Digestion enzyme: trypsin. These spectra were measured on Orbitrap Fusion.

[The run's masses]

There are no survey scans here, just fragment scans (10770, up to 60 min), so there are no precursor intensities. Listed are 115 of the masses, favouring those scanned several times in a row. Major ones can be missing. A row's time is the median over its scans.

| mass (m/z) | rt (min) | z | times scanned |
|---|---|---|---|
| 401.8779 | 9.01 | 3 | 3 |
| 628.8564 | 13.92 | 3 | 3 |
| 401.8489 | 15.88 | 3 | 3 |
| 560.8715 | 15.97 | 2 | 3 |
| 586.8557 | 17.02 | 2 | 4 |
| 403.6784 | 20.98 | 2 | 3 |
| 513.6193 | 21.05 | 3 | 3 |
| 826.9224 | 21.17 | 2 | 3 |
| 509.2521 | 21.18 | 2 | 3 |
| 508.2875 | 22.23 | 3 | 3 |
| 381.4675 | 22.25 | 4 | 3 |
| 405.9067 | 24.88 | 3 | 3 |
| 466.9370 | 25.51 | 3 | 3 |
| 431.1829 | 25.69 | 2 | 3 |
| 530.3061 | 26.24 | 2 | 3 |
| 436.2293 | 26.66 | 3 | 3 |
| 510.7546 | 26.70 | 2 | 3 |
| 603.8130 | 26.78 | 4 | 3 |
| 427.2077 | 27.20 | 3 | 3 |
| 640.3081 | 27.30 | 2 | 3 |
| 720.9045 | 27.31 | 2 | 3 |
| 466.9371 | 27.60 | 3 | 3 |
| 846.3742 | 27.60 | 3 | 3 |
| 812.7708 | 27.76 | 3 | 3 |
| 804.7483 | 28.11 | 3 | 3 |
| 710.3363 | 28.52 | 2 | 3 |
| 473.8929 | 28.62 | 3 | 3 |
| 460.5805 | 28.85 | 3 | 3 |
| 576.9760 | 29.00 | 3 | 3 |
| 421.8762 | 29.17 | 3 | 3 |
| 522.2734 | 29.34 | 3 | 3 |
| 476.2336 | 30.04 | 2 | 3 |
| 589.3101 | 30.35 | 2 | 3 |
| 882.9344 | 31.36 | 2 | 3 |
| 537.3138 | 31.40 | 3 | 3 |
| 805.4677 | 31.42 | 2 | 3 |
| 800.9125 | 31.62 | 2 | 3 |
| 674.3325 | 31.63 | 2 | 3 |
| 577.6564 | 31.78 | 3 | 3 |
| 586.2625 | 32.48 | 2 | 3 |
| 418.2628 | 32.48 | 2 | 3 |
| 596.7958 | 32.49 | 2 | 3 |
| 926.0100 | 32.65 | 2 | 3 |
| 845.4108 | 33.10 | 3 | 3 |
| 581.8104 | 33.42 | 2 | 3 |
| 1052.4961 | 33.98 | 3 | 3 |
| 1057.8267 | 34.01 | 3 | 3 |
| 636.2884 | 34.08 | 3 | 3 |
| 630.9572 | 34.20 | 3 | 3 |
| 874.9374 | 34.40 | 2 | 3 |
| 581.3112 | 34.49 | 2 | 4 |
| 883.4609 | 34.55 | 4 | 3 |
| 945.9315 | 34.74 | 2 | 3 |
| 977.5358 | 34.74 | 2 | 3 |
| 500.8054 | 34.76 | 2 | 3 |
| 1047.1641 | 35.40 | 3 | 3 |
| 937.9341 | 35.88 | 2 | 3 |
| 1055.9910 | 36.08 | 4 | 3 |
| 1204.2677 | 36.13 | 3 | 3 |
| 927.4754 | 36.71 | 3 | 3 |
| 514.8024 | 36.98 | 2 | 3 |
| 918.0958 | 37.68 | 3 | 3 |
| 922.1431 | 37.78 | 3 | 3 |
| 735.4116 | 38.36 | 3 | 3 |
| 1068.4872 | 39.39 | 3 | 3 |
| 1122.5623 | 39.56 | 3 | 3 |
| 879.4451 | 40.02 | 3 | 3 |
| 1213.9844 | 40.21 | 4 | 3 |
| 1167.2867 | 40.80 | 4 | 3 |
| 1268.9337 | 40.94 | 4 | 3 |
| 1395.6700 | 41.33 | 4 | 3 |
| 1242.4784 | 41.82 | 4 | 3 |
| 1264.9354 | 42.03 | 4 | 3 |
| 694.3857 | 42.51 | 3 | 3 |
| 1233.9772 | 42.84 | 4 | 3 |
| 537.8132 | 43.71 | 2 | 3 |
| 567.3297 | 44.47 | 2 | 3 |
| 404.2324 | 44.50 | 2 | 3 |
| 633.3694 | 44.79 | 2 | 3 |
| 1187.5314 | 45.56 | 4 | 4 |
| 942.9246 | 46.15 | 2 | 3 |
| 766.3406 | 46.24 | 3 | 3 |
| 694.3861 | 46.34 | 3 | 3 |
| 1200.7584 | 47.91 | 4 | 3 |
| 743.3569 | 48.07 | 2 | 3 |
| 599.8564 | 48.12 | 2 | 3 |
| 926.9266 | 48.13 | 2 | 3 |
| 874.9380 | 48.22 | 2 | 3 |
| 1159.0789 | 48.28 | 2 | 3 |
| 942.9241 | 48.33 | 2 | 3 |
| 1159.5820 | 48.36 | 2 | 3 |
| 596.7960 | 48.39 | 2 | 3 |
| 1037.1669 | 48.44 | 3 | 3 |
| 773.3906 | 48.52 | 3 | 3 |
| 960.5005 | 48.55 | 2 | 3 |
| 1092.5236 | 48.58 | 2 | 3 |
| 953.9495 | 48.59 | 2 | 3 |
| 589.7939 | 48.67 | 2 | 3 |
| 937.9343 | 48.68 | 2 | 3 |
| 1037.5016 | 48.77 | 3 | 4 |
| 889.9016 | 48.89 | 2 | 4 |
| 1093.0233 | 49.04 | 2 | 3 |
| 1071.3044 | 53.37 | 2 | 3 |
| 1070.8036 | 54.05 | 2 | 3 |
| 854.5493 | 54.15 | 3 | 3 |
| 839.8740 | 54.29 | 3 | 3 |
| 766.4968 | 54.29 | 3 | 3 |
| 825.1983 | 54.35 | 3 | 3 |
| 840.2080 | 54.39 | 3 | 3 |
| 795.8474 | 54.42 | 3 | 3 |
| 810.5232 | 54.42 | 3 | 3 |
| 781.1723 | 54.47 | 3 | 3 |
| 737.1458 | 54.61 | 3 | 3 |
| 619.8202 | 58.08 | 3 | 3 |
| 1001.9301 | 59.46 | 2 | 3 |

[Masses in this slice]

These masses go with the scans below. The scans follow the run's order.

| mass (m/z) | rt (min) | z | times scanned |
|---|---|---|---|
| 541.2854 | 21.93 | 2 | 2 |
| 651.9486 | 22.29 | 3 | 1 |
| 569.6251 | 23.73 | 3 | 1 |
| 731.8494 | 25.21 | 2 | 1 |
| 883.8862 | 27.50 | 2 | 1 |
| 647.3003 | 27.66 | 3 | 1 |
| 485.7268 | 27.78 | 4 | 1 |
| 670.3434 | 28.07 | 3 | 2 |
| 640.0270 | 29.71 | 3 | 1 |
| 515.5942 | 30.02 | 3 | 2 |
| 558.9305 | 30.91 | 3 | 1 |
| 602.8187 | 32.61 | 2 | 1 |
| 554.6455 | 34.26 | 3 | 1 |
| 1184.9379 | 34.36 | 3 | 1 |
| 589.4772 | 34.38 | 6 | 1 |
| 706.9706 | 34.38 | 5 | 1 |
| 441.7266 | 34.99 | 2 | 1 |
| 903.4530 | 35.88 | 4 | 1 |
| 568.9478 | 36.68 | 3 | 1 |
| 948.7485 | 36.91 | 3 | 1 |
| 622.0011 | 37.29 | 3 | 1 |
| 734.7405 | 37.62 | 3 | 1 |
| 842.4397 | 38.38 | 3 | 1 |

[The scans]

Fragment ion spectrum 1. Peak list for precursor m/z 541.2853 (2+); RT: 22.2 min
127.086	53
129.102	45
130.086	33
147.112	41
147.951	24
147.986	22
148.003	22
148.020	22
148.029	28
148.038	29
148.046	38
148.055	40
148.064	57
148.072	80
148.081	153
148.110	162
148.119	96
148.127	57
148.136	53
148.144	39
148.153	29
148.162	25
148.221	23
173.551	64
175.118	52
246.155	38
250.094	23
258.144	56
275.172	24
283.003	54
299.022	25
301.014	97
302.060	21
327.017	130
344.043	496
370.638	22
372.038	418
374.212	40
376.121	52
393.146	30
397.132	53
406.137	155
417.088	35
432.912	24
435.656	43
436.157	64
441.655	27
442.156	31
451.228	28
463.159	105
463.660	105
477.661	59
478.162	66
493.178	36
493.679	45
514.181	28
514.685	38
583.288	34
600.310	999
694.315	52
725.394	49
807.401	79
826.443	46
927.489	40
Possible peptides: {"GPTTHEAIQK": 0.90}
Peak identities:
* 127.086 = a2
* 129.102 = y1-18
* 130.086 = y1-17
* 147.112 = y1
* 258.144 = y2-17
* 275.172 = y2
* 694.315 = b7
* 725.394 = y6
* 807.401 = b8
* 826.443 = y7
* 927.489 = y8

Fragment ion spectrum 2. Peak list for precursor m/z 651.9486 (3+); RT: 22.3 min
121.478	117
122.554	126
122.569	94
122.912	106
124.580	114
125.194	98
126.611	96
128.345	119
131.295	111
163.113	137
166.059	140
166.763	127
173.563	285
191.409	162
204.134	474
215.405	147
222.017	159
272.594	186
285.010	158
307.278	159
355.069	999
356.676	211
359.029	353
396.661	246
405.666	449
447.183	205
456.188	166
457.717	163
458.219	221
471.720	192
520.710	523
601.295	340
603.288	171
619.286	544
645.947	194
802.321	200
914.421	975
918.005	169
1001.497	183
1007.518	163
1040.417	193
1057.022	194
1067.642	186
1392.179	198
Possible peptides: {"RRS(+79.97)NTDTEPDTPNGEGK": 0.50, "RRSNT(+79.97)DTEPDTPNGEGK": 0.30}
These differ only in where the modification sits.
Peak identities (best match):
* 204.134 = y2
* 356.676 = b6-98^2
* 396.661 = b6-18^2
* 405.666 = b6^2
* 447.183 = b7-18^2
* 456.188 = b7^2
* 457.717 = y9^2
* 471.720 = b8-98^2
* 520.710 = b8^2
* 601.295 = y6
* 619.286 = p-98^3
* 645.947 = p-18^3
* 802.321 = b14-18^2
* 914.421 = y9
* 1040.417 = b8

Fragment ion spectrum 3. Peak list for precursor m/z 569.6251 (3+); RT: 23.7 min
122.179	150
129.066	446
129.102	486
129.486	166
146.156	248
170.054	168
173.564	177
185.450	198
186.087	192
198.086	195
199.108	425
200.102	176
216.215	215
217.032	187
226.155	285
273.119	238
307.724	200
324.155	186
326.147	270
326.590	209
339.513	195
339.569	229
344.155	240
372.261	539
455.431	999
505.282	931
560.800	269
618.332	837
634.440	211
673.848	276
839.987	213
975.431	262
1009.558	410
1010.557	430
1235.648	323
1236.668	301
Possible peptides: {"GAGSAQPEPQHFQPKK": 0.90}
Peak identities:
* 129.066 = b2
* 129.102 = y1-18
* 186.087 = b3
* 200.102 = AQ internal
* 226.155 = PK internal
* 273.119 = b4
* 324.155 = PEP internal
* 326.147 = b5-18
* 344.155 = b5
* 372.261 = y3
* 505.282 = y8^2
* 560.800 = y9-18^2
* 618.332 = y10^2
* 673.848 = y11-17^2
* 1009.558 = y8
* 1010.557 = y8 isotope
* 1235.648 = y10

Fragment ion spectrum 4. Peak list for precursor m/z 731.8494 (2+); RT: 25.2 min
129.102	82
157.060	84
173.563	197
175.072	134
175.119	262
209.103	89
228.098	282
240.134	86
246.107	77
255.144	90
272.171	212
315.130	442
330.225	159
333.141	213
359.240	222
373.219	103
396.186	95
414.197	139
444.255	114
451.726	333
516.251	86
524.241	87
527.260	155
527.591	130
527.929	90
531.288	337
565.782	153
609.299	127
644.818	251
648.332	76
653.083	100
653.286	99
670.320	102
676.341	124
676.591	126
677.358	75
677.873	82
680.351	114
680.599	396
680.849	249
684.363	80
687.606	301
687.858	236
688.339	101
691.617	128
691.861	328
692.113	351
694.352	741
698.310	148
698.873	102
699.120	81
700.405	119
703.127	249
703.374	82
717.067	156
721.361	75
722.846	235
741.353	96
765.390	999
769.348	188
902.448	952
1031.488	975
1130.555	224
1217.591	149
Possible peptides: {"SSASVEHAYSATPR": 0.99}
Peak identities:
* 157.060 = b2-18
* 175.072 = b2
* 175.119 = y1
* 209.103 = HA internal
* 228.098 = b3-18
* 246.107 = b3
* 255.144 = y2-17
* 272.171 = y2
* 315.130 = b4-18
* 333.141 = b4
* 373.219 = y3
* 414.197 = b5-18
* 444.255 = y4
* 451.726 = y8^2
* 516.251 = y9^2
* 531.288 = y5
* 565.782 = y10^2
* 609.299 = y11^2
* 644.818 = y12^2
* 676.341 = y6-18
* 688.339 = y13^2
* 694.352 = y6
* 698.310 = b7
* 722.846 = p-18^2
* 741.353 = a8
* 765.390 = y7
* 769.348 = b8
* 902.448 = y8
* 1031.488 = y9
* 1130.555 = y10
* 1217.591 = y11

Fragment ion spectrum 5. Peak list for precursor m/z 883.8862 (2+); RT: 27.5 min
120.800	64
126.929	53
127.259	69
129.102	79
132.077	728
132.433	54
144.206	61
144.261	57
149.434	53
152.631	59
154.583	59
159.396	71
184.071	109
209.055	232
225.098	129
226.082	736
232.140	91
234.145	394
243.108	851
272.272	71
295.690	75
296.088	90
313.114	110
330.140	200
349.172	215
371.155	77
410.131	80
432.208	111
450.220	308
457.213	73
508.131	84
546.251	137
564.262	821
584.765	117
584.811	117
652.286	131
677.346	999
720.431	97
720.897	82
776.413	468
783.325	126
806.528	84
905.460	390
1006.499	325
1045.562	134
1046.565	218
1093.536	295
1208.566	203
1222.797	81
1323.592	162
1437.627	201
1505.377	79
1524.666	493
Possible peptides: {"NQSNDDSTEVLNTDSK": 0.99}
Peak identities:
* 129.102 = y1-18
* 225.098 = b2-18
* 226.082 = b2-17
* 234.145 = y2
* 243.108 = b2
* 313.114 = b3-17
* 330.140 = b3
* 349.172 = y3
* 432.208 = y4-18
* 450.220 = y4
* 546.251 = y5-18
* 564.262 = y5
* 677.346 = y6
* 776.413 = y7
* 905.460 = y8
* 1006.499 = y9
* 1093.536 = y10
* 1208.566 = y11
* 1323.592 = y12
* 1437.627 = y13
* 1524.666 = y14

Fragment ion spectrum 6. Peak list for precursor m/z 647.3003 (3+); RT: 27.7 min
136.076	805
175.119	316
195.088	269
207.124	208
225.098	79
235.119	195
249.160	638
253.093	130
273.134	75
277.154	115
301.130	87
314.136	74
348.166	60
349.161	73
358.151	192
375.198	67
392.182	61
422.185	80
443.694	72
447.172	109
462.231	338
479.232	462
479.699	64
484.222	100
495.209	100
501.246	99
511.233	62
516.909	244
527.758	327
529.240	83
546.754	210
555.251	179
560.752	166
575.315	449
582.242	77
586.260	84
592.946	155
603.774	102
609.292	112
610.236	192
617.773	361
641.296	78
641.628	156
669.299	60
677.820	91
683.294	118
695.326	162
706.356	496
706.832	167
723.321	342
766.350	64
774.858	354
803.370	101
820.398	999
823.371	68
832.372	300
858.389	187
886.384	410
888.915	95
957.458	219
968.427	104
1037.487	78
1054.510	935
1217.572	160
Possible peptides: no confident match

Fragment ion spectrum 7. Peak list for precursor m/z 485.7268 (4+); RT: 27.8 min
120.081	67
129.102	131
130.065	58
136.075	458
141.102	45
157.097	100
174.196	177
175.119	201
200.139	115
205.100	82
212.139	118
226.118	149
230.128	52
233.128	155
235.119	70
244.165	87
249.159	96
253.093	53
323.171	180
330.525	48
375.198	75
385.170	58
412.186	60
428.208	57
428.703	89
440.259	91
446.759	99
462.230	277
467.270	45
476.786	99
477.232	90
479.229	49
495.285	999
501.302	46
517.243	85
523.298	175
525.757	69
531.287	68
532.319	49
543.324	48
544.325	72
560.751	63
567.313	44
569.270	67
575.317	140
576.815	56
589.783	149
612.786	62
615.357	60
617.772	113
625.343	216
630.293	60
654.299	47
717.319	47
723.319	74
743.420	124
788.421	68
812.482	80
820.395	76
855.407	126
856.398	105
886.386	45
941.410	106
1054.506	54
Possible peptides: {"FIDHGH(+15.99)YPHNMLSAER": 0.35, "FIDH(+15.99)GHYPHNMLSAER": 0.35}
These differ only in where the modification sits.
Peak identities (best match):
* 120.081 = immonium F
* 136.075 = immonium Y
* 175.119 = y1
* 375.198 = y3
* 412.186 = b10^3
* 462.230 = y4
* 479.229 = y8^2
* 560.751 = b9^2
* 575.317 = y5
* 617.772 = b10^2
* 723.319 = b6
* 820.395 = y7
* 886.386 = b7
* 1054.506 = y9

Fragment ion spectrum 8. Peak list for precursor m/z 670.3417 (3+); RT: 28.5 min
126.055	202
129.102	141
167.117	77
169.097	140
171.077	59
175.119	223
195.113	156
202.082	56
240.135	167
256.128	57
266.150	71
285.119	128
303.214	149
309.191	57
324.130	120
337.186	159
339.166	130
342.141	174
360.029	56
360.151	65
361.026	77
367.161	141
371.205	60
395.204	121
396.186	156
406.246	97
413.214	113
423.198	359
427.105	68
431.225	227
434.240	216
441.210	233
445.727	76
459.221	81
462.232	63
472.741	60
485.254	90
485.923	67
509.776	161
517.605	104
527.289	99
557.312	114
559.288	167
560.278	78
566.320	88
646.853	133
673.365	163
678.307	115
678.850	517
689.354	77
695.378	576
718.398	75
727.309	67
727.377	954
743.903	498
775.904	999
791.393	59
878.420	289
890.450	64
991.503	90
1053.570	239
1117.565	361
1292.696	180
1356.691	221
Possible peptides: {"GGSTGVPPPAAPAM(+15.99)IEQEKR": 0.90}
Peak identities:
* 175.119 = y1
* 202.082 = b3
* 240.135 = PAA internal
* 266.150 = PPA internal
* 285.119 = b4-18
* 303.214 = y2
* 337.186 = PPAA internal
* 342.141 = b5-18
* 360.151 = b5
* 431.225 = a6
* 434.240 = PPPAA internal
* 441.210 = b6-18
* 459.221 = b6
* 527.289 = y9-64^2
* 559.288 = y9^2
* 646.853 = y12-64^2
* 678.850 = y12^2
* 689.354 = y5
* 695.378 = y13-64^2
* 727.377 = y13^2
* 743.903 = y14-64^2
* 775.904 = y14^2
* 1053.570 = y9-64
* 1117.565 = y9
* 1292.696 = y12-64
* 1356.691 = y12

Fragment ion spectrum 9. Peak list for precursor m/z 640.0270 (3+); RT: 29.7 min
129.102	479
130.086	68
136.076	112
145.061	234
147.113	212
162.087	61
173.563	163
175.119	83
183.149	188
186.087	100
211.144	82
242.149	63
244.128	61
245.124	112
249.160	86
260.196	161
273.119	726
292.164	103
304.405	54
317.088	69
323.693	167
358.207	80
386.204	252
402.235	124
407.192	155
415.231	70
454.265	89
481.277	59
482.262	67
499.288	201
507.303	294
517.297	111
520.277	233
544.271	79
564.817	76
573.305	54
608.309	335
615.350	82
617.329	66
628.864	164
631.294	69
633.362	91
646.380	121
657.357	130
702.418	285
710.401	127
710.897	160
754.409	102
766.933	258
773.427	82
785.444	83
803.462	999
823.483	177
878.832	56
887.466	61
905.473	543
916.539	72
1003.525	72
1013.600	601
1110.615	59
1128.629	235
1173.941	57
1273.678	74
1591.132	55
Possible peptides: {"SGQILYKDPITGKQELK": 0.99}
Peak identities:
* 129.102 = y1-18
* 130.086 = y1-17
* 136.076 = immonium Y
* 145.061 = b2
* 147.113 = y1
* 183.149 = PI-28 internal
* 186.087 = GQ internal
* 211.144 = PI internal
* 242.149 = QI internal
* 244.128 = KD internal
* 245.124 = a3
* 260.196 = y2
* 273.119 = b3
* 292.164 = YK internal
* 358.207 = a4
* 386.204 = b4
* 402.235 = y7^2
* 407.192 = YKD internal
* 415.231 = TGKQ internal
* 454.265 = KDPI internal
* 481.277 = b5-18
* 482.262 = b5-17
* 499.288 = b5
* 507.303 = y9^2
* 517.297 = y4
* 520.277 = LYKD internal
* 564.817 = y10^2
* 628.864 = y11^2
* 702.418 = y6
* 710.401 = y12^2
* 710.897 = y12^2 isotope
* 766.933 = y13^2
* 803.462 = y7
* 823.483 = y14^2
* 887.466 = b8-18
* 905.473 = b8
* 916.539 = y8
* 1013.600 = y9
* 1110.615 = y10-18
* 1128.629 = y10
* 1273.678 = b12

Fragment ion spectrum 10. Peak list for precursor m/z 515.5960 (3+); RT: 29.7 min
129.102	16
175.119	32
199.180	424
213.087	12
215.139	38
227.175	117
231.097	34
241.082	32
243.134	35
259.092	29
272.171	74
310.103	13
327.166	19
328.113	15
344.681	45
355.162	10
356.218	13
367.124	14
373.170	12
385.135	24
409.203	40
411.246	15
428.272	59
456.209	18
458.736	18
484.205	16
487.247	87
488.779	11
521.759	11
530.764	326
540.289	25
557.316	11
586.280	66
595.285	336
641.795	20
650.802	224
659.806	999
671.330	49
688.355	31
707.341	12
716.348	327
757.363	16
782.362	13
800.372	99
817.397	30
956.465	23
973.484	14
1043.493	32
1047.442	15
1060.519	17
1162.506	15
Possible peptides: {"LLEESGVEMERPR": 0.99}
Peak identities:
* 175.119 = y1
* 199.180 = a2
* 215.139 = LE-28 internal
* 227.175 = b2
* 231.097 = EE-28 internal
* 241.082 = EE-18 internal
* 243.134 = LE internal
* 259.092 = EE internal
* 272.171 = y2
* 344.681 = y5^2
* 356.218 = b3
* 373.170 = ESGV internal
* 409.203 = y6^2
* 411.246 = y3-17
* 428.272 = y3
* 458.736 = y7^2
* 487.247 = y8^2
* 521.759 = y9-18^2
* 530.764 = y9^2
* 540.289 = y4-17
* 557.316 = y4
* 586.280 = y10-18^2
* 595.285 = y10^2
* 650.802 = y11-18^2
* 659.806 = y11^2
* 671.330 = y5-17
* 688.355 = y5
* 707.341 = y12-18^2
* 716.348 = y12^2
* 800.372 = y6-17
* 817.397 = y6
* 956.465 = y8-17
* 973.484 = y8
* 1043.493 = y9-17
* 1060.519 = y9

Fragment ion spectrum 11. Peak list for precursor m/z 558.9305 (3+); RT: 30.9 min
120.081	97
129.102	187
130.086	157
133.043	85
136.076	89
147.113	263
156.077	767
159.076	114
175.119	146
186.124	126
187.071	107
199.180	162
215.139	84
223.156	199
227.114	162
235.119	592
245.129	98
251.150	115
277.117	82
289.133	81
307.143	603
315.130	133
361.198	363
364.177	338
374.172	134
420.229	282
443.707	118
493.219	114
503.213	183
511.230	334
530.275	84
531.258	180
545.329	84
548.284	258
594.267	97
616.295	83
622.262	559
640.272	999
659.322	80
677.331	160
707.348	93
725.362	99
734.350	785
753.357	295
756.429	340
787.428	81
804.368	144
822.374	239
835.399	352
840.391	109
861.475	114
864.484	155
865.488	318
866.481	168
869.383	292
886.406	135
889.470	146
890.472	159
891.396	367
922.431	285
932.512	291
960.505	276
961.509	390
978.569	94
Possible peptides: {"HPFEELSTGEQLC(+57.02)K": 0.99}
Peak identities:
* 120.081 = immonium F
* 129.102 = y1-18
* 130.086 = y1-17
* 133.043 = immonium C(cam)
* 147.113 = y1
* 159.076 = TG internal
* 187.071 = GE internal
* 235.119 = b2
* 245.129 = PF internal
* 277.117 = FE internal
* 289.133 = y2-18
* 307.143 = y2
* 315.130 = GEQ internal
* 364.177 = b3-18
* 374.172 = PFE internal
* 420.229 = y3
* 493.219 = b4-18
* 503.213 = PFEE internal
* 511.230 = b4
* 530.275 = y4-18
* 531.258 = y4-17
* 548.284 = y4
* 616.295 = PFEEL internal
* 622.262 = b5-18
* 640.272 = b5
* 659.322 = y5-18
* 677.331 = y5
* 725.362 = a6
* 734.350 = y6
* 753.357 = b6
* 822.374 = b7-18
* 835.399 = y7
* 840.391 = b7
* 922.431 = y8

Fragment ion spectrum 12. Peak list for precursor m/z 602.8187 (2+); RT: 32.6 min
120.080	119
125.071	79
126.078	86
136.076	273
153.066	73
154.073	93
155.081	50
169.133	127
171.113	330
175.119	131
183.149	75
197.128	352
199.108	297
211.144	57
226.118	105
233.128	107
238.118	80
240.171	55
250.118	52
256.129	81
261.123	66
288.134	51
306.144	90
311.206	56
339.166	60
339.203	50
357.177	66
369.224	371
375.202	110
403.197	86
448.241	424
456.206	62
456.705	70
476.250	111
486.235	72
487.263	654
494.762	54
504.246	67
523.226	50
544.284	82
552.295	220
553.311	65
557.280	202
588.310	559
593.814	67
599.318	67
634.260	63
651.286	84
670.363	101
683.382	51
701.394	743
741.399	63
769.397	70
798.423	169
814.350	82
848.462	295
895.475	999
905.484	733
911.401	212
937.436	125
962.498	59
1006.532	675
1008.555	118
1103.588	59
Possible peptides: {"TPTGFLTPASGR": 0.99}
Peak identities:
* 120.080 = immonium F
* 171.113 = a2
* 175.119 = y1
* 199.108 = b2
* 238.118 = PTG-18 internal
* 256.129 = PTG internal
* 288.134 = TGF-18 internal
* 306.144 = TGF internal
* 339.166 = b4-18
* 357.177 = b4
* 403.197 = PTGF internal
* 476.250 = a5
* 486.235 = b5-18
* 487.263 = y5
* 494.762 = y10-18^2
* 504.246 = b5
* 552.295 = y11^2
* 588.310 = y6
* 593.814 = p-18^2
* 599.318 = b6-18
* 683.382 = y7-18
* 701.394 = y7
* 848.462 = y8
* 905.484 = y9
* 1006.532 = y10
* 1103.588 = y11

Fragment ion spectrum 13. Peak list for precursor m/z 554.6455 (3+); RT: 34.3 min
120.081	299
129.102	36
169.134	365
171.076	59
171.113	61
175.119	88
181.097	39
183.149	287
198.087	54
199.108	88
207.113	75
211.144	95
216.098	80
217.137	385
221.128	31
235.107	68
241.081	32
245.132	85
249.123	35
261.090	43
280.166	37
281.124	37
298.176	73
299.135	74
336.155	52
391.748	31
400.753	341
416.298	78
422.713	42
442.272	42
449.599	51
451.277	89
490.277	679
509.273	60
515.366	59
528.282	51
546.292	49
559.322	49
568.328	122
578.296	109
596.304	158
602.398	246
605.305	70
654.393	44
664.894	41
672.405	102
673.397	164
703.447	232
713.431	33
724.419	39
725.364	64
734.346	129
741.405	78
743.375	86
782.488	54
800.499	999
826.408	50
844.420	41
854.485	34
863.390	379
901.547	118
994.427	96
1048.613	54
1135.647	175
Possible peptides: {"QSTPISFTPTSVLRK": 0.99}
Peak identities:
* 120.081 = immonium F
* 129.102 = y1-18
* 171.113 = TP-28 internal
* 181.097 = TP-18 internal
* 183.149 = PI-28 internal
* 198.087 = b2-18
* 199.108 = TP internal
* 207.113 = SF-28 internal
* 211.144 = PI internal
* 216.098 = b2
* 221.128 = FT-28 internal
* 235.107 = SF internal
* 249.123 = FT internal
* 280.166 = PIS-18 internal
* 298.176 = PIS internal
* 299.135 = b3-18
* 336.155 = SFT internal
* 391.748 = y7-18^2
* 400.753 = y7^2
* 416.298 = y3
* 442.272 = y8-18^2
* 451.277 = y8^2
* 509.273 = b5-18
* 515.366 = y4
* 546.292 = PISFT internal
* 559.322 = y10-18^2
* 568.328 = y10^2
* 596.304 = b6-18
* 602.398 = y5
* 654.393 = PTSVLR internal
* 673.397 = y12^2
* 703.447 = y6
* 743.375 = b7-18
* 782.488 = y7-18
* 800.499 = y7
* 844.420 = b8-18
* 901.547 = y8
* 1048.613 = y9
* 1135.647 = y10

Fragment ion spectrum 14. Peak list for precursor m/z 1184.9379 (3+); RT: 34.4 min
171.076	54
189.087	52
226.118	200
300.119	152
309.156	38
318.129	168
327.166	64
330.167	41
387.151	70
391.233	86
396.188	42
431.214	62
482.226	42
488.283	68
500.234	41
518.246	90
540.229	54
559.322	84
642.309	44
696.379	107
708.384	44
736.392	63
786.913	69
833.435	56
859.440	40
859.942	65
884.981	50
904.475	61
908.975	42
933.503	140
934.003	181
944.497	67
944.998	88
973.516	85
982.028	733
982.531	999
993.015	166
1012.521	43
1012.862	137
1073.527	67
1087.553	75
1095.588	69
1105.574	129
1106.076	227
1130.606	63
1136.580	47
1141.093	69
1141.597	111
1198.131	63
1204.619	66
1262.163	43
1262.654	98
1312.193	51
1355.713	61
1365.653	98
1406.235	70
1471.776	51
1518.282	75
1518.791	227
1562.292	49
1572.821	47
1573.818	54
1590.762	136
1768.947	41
Possible peptides: {"TSELSPQTSVELAPQPPPVTGPIGSGVAHHANQVK and a sodium ion in place of a proton (+21.982 Da), position not fixed by the fragments": 0.90}
Peak identities:
* 171.076 = b2-18
* 189.087 = b2
* 300.119 = b3-18
* 309.156 = PQT-18 internal
* 318.129 = b3
* 327.166 = PQT internal
* 330.167 = SEL internal
* 391.233 = PPPV internal
* 431.214 = b4
* 488.283 = y4
* 500.234 = b5-18
* 518.246 = b5
* 559.322 = y5
* 696.379 = y6
* 736.392 = y15^2
* 786.913 = y16^2
* 833.435 = y7
* 884.981 = y18^2
* 904.475 = y8
* 933.503 = y19^2
* 934.003 = y19^2 isotope
* 973.516 = y20-17^2
* 982.028 = y20^2
* 982.531 = y20^2 isotope
* 1204.619 = y12
* 1262.163 = y25^2
* 1365.653 = b13
* 1471.776 = y15
* 1518.282 = y30^2
* 1518.791 = y30^2 isotope
* 1572.821 = y16
* 1573.818 = y16 isotope
* 1590.762 = b15
* 1768.947 = y18

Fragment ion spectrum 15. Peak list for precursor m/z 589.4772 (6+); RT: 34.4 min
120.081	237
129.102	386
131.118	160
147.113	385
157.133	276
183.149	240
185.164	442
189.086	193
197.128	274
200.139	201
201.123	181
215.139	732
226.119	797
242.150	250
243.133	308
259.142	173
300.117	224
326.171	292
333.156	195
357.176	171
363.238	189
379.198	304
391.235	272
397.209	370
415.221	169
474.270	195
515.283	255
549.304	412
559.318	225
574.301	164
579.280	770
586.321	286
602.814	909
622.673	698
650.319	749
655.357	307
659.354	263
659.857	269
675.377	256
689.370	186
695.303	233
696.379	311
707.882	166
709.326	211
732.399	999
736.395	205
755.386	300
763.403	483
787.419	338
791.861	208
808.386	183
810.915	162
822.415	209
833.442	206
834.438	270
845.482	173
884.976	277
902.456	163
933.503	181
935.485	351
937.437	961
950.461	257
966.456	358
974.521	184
Possible peptides: {"TSELSPQTSVELAPQPPPVTGPIGSGVAHHANQVK as its M+1 isotope": 0.90}
Peak identities:
* 129.102 = y1-18
* 147.113 = y1
* 189.086 = b2
* 300.117 = b3-18
* 391.235 = PPPV internal
* 549.304 = PPPVTG internal
* 559.318 = y5
* 574.301 = y11^2
* 602.814 = y12^2
* 622.673 = y19^3
* 659.354 = y13^2
* 659.857 = y13^2 isotope
* 696.379 = y6
* 707.882 = y14^2
* 736.395 = y15^2
* 833.442 = y7
* 834.438 = y25^3
* 884.976 = y18^2
* 933.503 = y19^2

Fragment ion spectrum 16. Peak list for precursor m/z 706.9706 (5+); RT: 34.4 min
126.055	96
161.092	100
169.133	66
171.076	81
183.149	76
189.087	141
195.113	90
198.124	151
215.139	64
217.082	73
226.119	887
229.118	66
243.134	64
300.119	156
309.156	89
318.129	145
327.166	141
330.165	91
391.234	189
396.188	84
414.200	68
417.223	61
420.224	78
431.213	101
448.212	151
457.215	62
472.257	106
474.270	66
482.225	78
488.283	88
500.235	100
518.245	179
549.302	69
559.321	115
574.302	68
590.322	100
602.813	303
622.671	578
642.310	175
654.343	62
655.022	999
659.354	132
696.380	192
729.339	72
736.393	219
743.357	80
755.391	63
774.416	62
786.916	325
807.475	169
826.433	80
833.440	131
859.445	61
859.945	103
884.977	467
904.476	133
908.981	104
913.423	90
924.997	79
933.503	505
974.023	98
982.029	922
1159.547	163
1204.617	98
Compared with scan 14, the neutral mass is about 21.98 Da lighter. Shared peaks include scan 14's y7, y8, y12, y15^2, y16^2, y18^2, y19^2 and y20^2.
Possible peptides: {"TSELSPQTSVELAPQPPPVTGPIGSGVAHHANQVK": 0.99}
Peak identities:
* 161.092 = a2
* 171.076 = b2-18
* 189.087 = b2
* 195.113 = PP internal
* 198.124 = PQ-28 internal
* 215.139 = EL-28 internal
* 217.082 = SE internal
* 226.119 = PQ internal
* 229.118 = VE internal
* 243.134 = EL internal
* 300.119 = b3-18
* 309.156 = PQT-18 internal
* 318.129 = b3
* 327.166 = PQT internal
* 330.165 = SEL internal
* 391.234 = PPPV internal
* 414.200 = SPQT internal
* 417.223 = y7^2
* 420.224 = PQPP internal
* 431.213 = b4
* 472.257 = y14^3
* 488.283 = y4
* 500.235 = b5-18
* 518.245 = b5
* 549.302 = PPPVTG internal
* 559.321 = y5
* 574.302 = y11^2
* 590.322 = y18^3
* 602.813 = y12^2
* 622.671 = y19^3
* 642.310 = PQTSVE internal
* 655.022 = y20^3
* 659.354 = y13^2
* 696.380 = y6
* 736.393 = y15^2
* 743.357 = b7
* 786.916 = y16^2
* 833.440 = y7
* 884.977 = y18^2
* 904.476 = y8
* 913.423 = b9-18
* 924.997 = y19-17^2
* 933.503 = y19^2
* 982.029 = y20^2
* 1159.547 = b11
* 1204.617 = y12

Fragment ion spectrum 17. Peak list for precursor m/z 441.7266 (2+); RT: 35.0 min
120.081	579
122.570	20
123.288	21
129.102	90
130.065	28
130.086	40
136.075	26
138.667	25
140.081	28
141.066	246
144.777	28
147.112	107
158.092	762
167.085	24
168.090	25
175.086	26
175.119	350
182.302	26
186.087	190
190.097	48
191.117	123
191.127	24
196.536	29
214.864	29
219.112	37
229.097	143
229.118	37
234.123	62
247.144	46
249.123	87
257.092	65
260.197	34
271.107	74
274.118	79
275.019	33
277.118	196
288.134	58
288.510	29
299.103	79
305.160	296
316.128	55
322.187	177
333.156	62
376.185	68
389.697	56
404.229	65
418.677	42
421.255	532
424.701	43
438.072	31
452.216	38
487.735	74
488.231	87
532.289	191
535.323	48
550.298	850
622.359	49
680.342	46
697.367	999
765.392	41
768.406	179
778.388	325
Possible peptides: {"NAFEVFR": 0.99}
Peak identities:
* 120.081 = immonium F
* 158.092 = a2
* 175.119 = y1
* 186.087 = b2
* 191.117 = AF-28 internal
* 219.112 = AF internal
* 229.118 = EV internal
* 247.144 = VF internal
* 249.123 = FE-28 internal
* 277.118 = FE internal
* 305.160 = a3
* 316.128 = b3-17
* 322.187 = y2
* 333.156 = b3
* 376.185 = FEV internal
* 404.229 = y3-17
* 421.255 = y3
* 532.289 = y4-18
* 550.298 = y4
* 680.342 = y5-17
* 697.367 = y5
* 768.406 = y6

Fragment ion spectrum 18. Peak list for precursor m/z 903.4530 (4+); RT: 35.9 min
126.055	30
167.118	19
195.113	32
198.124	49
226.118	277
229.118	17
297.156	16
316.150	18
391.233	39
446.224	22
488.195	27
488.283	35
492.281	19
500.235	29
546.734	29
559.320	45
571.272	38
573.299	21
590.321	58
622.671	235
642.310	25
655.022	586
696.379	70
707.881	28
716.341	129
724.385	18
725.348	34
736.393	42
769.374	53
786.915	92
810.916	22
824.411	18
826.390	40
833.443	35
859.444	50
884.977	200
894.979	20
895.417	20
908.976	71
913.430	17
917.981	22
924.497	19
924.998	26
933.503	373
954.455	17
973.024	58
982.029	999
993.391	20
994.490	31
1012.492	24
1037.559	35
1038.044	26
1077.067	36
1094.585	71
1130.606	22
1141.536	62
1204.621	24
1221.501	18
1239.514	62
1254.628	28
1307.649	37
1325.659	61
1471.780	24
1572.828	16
Compared with scan 16, this peptide measures about 79.97 Da heavier. Shared peaks include scan 16's y15^2, y16^2, y18^2, y18^3, y19^2, y19^3, y20^2 and y20^3. Moved by the same mass: scan 16's b11 to 1239.514.
Possible peptides: {"TSELS(+79.97)PQTSVELAPQPPPVTGPIGSGVAHHANQVK": 0.70, "TS(+79.97)ELSPQTSVELAPQPPPVTGPIGSGVAHHANQVK": 0.10, "T(+79.97)SELSPQTSVELAPQPPPVTGPIGSGVAHHANQVK": 0.10}
These differ only in where the modification sits.
Peak identities (best match):
* 167.118 = PP-28 internal
* 195.113 = PP internal
* 198.124 = PQ-28 internal
* 226.118 = PQ internal
* 229.118 = VE internal
* 297.156 = APQ internal
* 316.150 = SVE internal
* 391.233 = PPPV internal
* 488.283 = y4
* 492.281 = PPPVT internal
* 500.235 = b5-98
* 559.320 = y5
* 590.321 = y18^3
* 622.671 = y19^3
* 642.310 = PQTSVE internal
* 655.022 = y20^3
* 696.379 = y6
* 707.881 = y14^2
* 725.348 = b7-98
* 736.393 = y15^2
* 786.915 = y16^2
* 826.390 = b8-98
* 833.443 = y7
* 884.977 = y18^2
* 913.430 = b9-98
* 924.497 = y19-18^2
* 924.998 = y19-17^2
* 933.503 = y19^2
* 973.024 = y20-18^2
* 982.029 = y20^2
* 993.391 = b9-18
* 1012.492 = b10-98
* 1094.585 = y22^2
* 1141.536 = b11-98
* 1204.621 = y12
* 1221.501 = b11-18
* 1239.514 = b11
* 1254.628 = b12-98
* 1325.659 = b13-98
* 1471.780 = y15
* 1572.828 = y16

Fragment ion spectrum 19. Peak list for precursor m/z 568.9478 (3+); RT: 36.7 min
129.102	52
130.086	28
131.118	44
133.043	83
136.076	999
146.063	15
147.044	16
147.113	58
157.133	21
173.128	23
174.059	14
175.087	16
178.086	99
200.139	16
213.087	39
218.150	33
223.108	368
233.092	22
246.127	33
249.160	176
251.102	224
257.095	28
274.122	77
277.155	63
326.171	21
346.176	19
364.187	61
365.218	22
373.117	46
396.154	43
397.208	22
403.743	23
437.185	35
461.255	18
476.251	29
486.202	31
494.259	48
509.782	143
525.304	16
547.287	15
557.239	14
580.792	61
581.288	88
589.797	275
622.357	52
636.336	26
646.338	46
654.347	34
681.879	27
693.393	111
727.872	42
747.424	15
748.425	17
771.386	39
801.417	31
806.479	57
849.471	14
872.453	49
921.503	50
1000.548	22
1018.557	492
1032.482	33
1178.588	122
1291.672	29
Possible peptides: {"YSYIC(+57.02)PDIAKEFAK": 0.99}
Peak identities:
* 129.102 = y1-18
* 130.086 = y1-17
* 133.043 = immonium C(cam)
* 136.076 = immonium Y
* 147.113 = y1
* 200.139 = y2-18
* 213.087 = PD internal
* 218.150 = y2
* 223.108 = a2
* 233.092 = b2-18
* 246.127 = IC(+57.02)-28 internal
* 249.160 = YI-28 internal
* 251.102 = b2
* 274.122 = IC(+57.02) internal
* 277.155 = YI internal
* 326.171 = PDI internal
* 346.176 = SYI-18 internal
* 364.187 = SYI internal
* 365.218 = y3
* 373.117 = C(+57.02)PD internal
* 396.154 = b3-18
* 397.208 = PDIA internal
* 403.743 = y7^2
* 437.185 = YIC(+57.02) internal
* 461.255 = y8^2
* 476.251 = y4-18
* 486.202 = IC(+57.02)PD internal
* 494.259 = y4
* 509.782 = y9^2
* 525.304 = PDIAK internal
* 580.792 = y10-18^2
* 581.288 = y10-17^2
* 589.797 = y10^2
* 622.357 = y5
* 646.338 = y11^2
* 654.347 = PDIAKE internal
* 693.393 = y6
* 727.872 = y12^2
* 771.386 = y13^2
* 806.479 = y7
* 921.503 = y8
* 1000.548 = y9-18
* 1018.557 = y9
* 1178.588 = y10
* 1291.672 = y11

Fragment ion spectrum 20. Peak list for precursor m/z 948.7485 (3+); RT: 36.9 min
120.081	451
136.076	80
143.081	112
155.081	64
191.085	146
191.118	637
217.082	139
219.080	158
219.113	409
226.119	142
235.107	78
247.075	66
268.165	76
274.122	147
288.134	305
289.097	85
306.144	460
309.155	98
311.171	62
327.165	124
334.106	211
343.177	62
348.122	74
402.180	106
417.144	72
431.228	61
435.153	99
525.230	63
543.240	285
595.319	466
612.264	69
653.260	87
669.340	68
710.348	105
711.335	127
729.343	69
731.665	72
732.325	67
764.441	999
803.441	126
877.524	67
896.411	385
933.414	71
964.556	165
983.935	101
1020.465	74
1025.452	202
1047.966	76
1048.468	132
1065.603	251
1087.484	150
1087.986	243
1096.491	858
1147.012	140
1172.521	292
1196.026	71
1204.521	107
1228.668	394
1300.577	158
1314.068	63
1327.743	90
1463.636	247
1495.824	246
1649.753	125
Possible peptides: {"AFSMDTPGATTDSVYQFEGEDYREK": 0.99}
Peak identities:
* 120.081 = immonium F
* 136.076 = immonium Y
* 155.081 = PG internal
* 191.085 = SM-28 internal
* 191.118 = a2
* 217.082 = DT internal
* 219.080 = SM internal
* 219.113 = b2
* 226.119 = PGA internal
* 235.107 = FS internal
* 247.075 = MD internal
* 288.134 = b3-18
* 306.144 = b3
* 327.165 = TPGA internal
* 334.106 = SMD internal
* 348.122 = MDT internal
* 435.153 = SMDT internal
* 543.240 = PGATTD internal
* 595.319 = y4
* 653.260 = b6
* 710.348 = y5
* 732.325 = y11^2
* 896.411 = y7
* 933.414 = y15^2
* 983.935 = y16^2
* 1025.452 = y8
* 1047.966 = y18^2
* 1048.468 = y18^2 isotope
* 1087.484 = y19-18^2
* 1087.986 = y19-17^2
* 1096.491 = y19^2
* 1147.012 = y20^2
* 1172.521 = y9
* 1204.521 = y21^2
* 1300.577 = y10
* 1463.636 = y11
* 1649.753 = y13
Likely co-fragmented peptide: LC(+57.02)QPAVYTSIPPVAGPAR (2+), giving b2 274.122, b3 402.180, b6 669.340, y8 764.441, y9 877.524, y10 964.556, y11 1065.603, y12 1228.668, y13 1327.743, y15 1495.824

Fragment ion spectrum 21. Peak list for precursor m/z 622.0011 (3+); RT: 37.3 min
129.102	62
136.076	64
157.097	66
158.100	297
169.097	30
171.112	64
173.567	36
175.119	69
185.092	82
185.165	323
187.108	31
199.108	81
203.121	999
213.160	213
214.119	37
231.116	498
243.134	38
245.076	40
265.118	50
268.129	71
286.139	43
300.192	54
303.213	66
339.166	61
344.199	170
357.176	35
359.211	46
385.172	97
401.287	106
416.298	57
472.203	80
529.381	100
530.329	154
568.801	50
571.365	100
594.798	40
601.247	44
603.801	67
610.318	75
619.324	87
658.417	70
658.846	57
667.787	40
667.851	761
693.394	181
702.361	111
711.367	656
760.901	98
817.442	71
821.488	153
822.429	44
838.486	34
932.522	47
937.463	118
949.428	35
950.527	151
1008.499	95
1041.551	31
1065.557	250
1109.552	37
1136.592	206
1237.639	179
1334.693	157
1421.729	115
Possible peptides: no reliable match

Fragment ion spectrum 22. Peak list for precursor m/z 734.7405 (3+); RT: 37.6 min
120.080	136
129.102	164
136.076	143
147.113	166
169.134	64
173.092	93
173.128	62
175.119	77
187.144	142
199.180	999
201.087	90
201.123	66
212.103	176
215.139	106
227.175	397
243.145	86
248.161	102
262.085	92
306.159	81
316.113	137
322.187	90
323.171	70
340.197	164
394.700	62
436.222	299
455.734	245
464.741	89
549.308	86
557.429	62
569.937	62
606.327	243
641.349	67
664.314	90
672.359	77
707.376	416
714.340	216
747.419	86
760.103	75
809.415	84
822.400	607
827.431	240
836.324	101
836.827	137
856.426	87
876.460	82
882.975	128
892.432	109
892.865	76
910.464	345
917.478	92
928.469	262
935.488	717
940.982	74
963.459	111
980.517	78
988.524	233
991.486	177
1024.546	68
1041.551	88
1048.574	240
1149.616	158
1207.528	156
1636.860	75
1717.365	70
Possible peptides: {"IIPNKSEGTLTIIDTGIGMTK": 0.99}
Peak identities:
* 129.102 = y1-18
* 147.113 = y1
* 187.144 = TL-28 internal
* 199.180 = a2
* 212.103 = PN internal
* 215.139 = TL internal
* 227.175 = b2
* 243.145 = NK internal
* 248.161 = y2
* 340.197 = PNK internal
* 436.222 = y4
* 549.308 = y5
* 606.327 = y6
* 707.376 = y7
* 822.400 = y8
* 882.975 = y17^2
* 917.478 = y9-18
* 935.488 = y9
* 988.524 = y19^2
* 1048.574 = y10
* 1149.616 = y11
* 1636.860 = y16

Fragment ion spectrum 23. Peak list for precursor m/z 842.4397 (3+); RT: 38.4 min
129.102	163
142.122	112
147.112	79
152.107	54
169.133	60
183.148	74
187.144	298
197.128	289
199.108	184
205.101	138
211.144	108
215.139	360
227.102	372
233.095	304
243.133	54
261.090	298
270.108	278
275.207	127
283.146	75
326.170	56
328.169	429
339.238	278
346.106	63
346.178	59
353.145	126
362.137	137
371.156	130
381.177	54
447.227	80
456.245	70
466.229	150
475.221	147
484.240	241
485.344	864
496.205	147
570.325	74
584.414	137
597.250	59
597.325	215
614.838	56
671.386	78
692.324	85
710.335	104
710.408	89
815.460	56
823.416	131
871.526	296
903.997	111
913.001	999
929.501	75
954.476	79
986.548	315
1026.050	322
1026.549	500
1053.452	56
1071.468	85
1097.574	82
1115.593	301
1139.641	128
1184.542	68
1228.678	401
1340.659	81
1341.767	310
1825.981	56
Possible peptides: {"LTMEPEPGDTIILEDGTEVPLKK": 0.99}
Peak identities:
* 129.102 = y1-18
* 147.112 = y1
* 183.148 = PL-28 internal
* 187.144 = a2
* 197.128 = b2-18
* 199.108 = EP-28 internal
* 205.101 = TM-28 internal
* 211.144 = PL internal
* 215.139 = b2
* 227.102 = EP internal
* 233.095 = TM internal
* 243.133 = LE internal
* 261.090 = ME internal
* 270.108 = PGD internal
* 275.207 = y2
* 326.170 = EVP internal
* 328.169 = b3-18
* 339.238 = PLK internal
* 346.178 = b3
* 362.137 = TME internal
* 371.156 = PGDT internal
* 381.177 = PEPG internal
* 447.227 = a4
* 475.221 = b4
* 484.240 = PGDTI internal
* 485.344 = y4
* 496.205 = PEPGD internal
* 584.414 = y5
* 597.250 = PEPGDT internal
* 597.325 = PGDTII internal
* 614.838 = y11^2
* 671.386 = y12^2
* 871.526 = y8
* 903.997 = y17-18^2
* 913.001 = y17^2
* 986.548 = y9
* 1026.050 = y19^2
* 1026.549 = y19^2 isotope
* 1053.452 = b10-18
* 1071.468 = b10
* 1097.574 = y10-18
* 1115.593 = y10
* 1184.542 = b11
* 1228.678 = y11
* 1341.767 = y12

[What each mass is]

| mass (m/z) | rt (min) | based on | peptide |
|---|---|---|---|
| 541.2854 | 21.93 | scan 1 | GPTTHEAIQK |
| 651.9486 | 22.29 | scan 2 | RRS(+79.97)NTDTEPDTPNGEGK (only a guess) |
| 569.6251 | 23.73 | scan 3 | GAGSAQPEPQHFQPKK |
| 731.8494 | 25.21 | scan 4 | SSASVEHAYSATPR |
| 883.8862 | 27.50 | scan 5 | NQSNDDSTEVLNTDSK |
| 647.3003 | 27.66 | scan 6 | no label |
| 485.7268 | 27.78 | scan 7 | FIDHGH(+15.99)YPHNMLSAER (only a guess) |
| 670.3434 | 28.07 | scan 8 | GGSTGVPPPAAPAM(+15.99)IEQEKR |
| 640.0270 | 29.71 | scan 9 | SGQILYKDPITGKQELK |
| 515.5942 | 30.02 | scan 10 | LLEESGVEMERPR |
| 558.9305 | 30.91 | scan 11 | HPFEELSTGEQLC(+57.02)K |
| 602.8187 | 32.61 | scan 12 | TPTGFLTPASGR |
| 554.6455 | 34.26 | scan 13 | QSTPISFTPTSVLRK |
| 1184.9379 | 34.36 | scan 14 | TSELSPQTSVELAPQPPPVTGPIGSGVAHHANQVK, carrying a sodium ion in place of a proton (+21.982 Da) at an undetermined site |
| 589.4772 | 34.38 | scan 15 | TSELSPQTSVELAPQPPPVTGPIGSGVAHHANQVK as its M+1 isotope |
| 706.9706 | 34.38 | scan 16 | TSELSPQTSVELAPQPPPVTGPIGSGVAHHANQVK |
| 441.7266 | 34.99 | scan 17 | NAFEVFR |
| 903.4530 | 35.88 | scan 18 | TSELS(+79.97)PQTSVELAPQPPPVTGPIGSGVAHHANQVK (site uncertain) |
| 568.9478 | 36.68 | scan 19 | YSYIC(+57.02)PDIAKEFAK |
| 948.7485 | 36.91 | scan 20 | AFSMDTPGATTDSVYQFEGEDYREK |
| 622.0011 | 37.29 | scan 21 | no label |
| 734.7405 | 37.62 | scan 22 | IIPNKSEGTLTIIDTGIGMTK |
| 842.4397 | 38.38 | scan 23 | LTMEPEPGDTIILEDGTEVPLKK |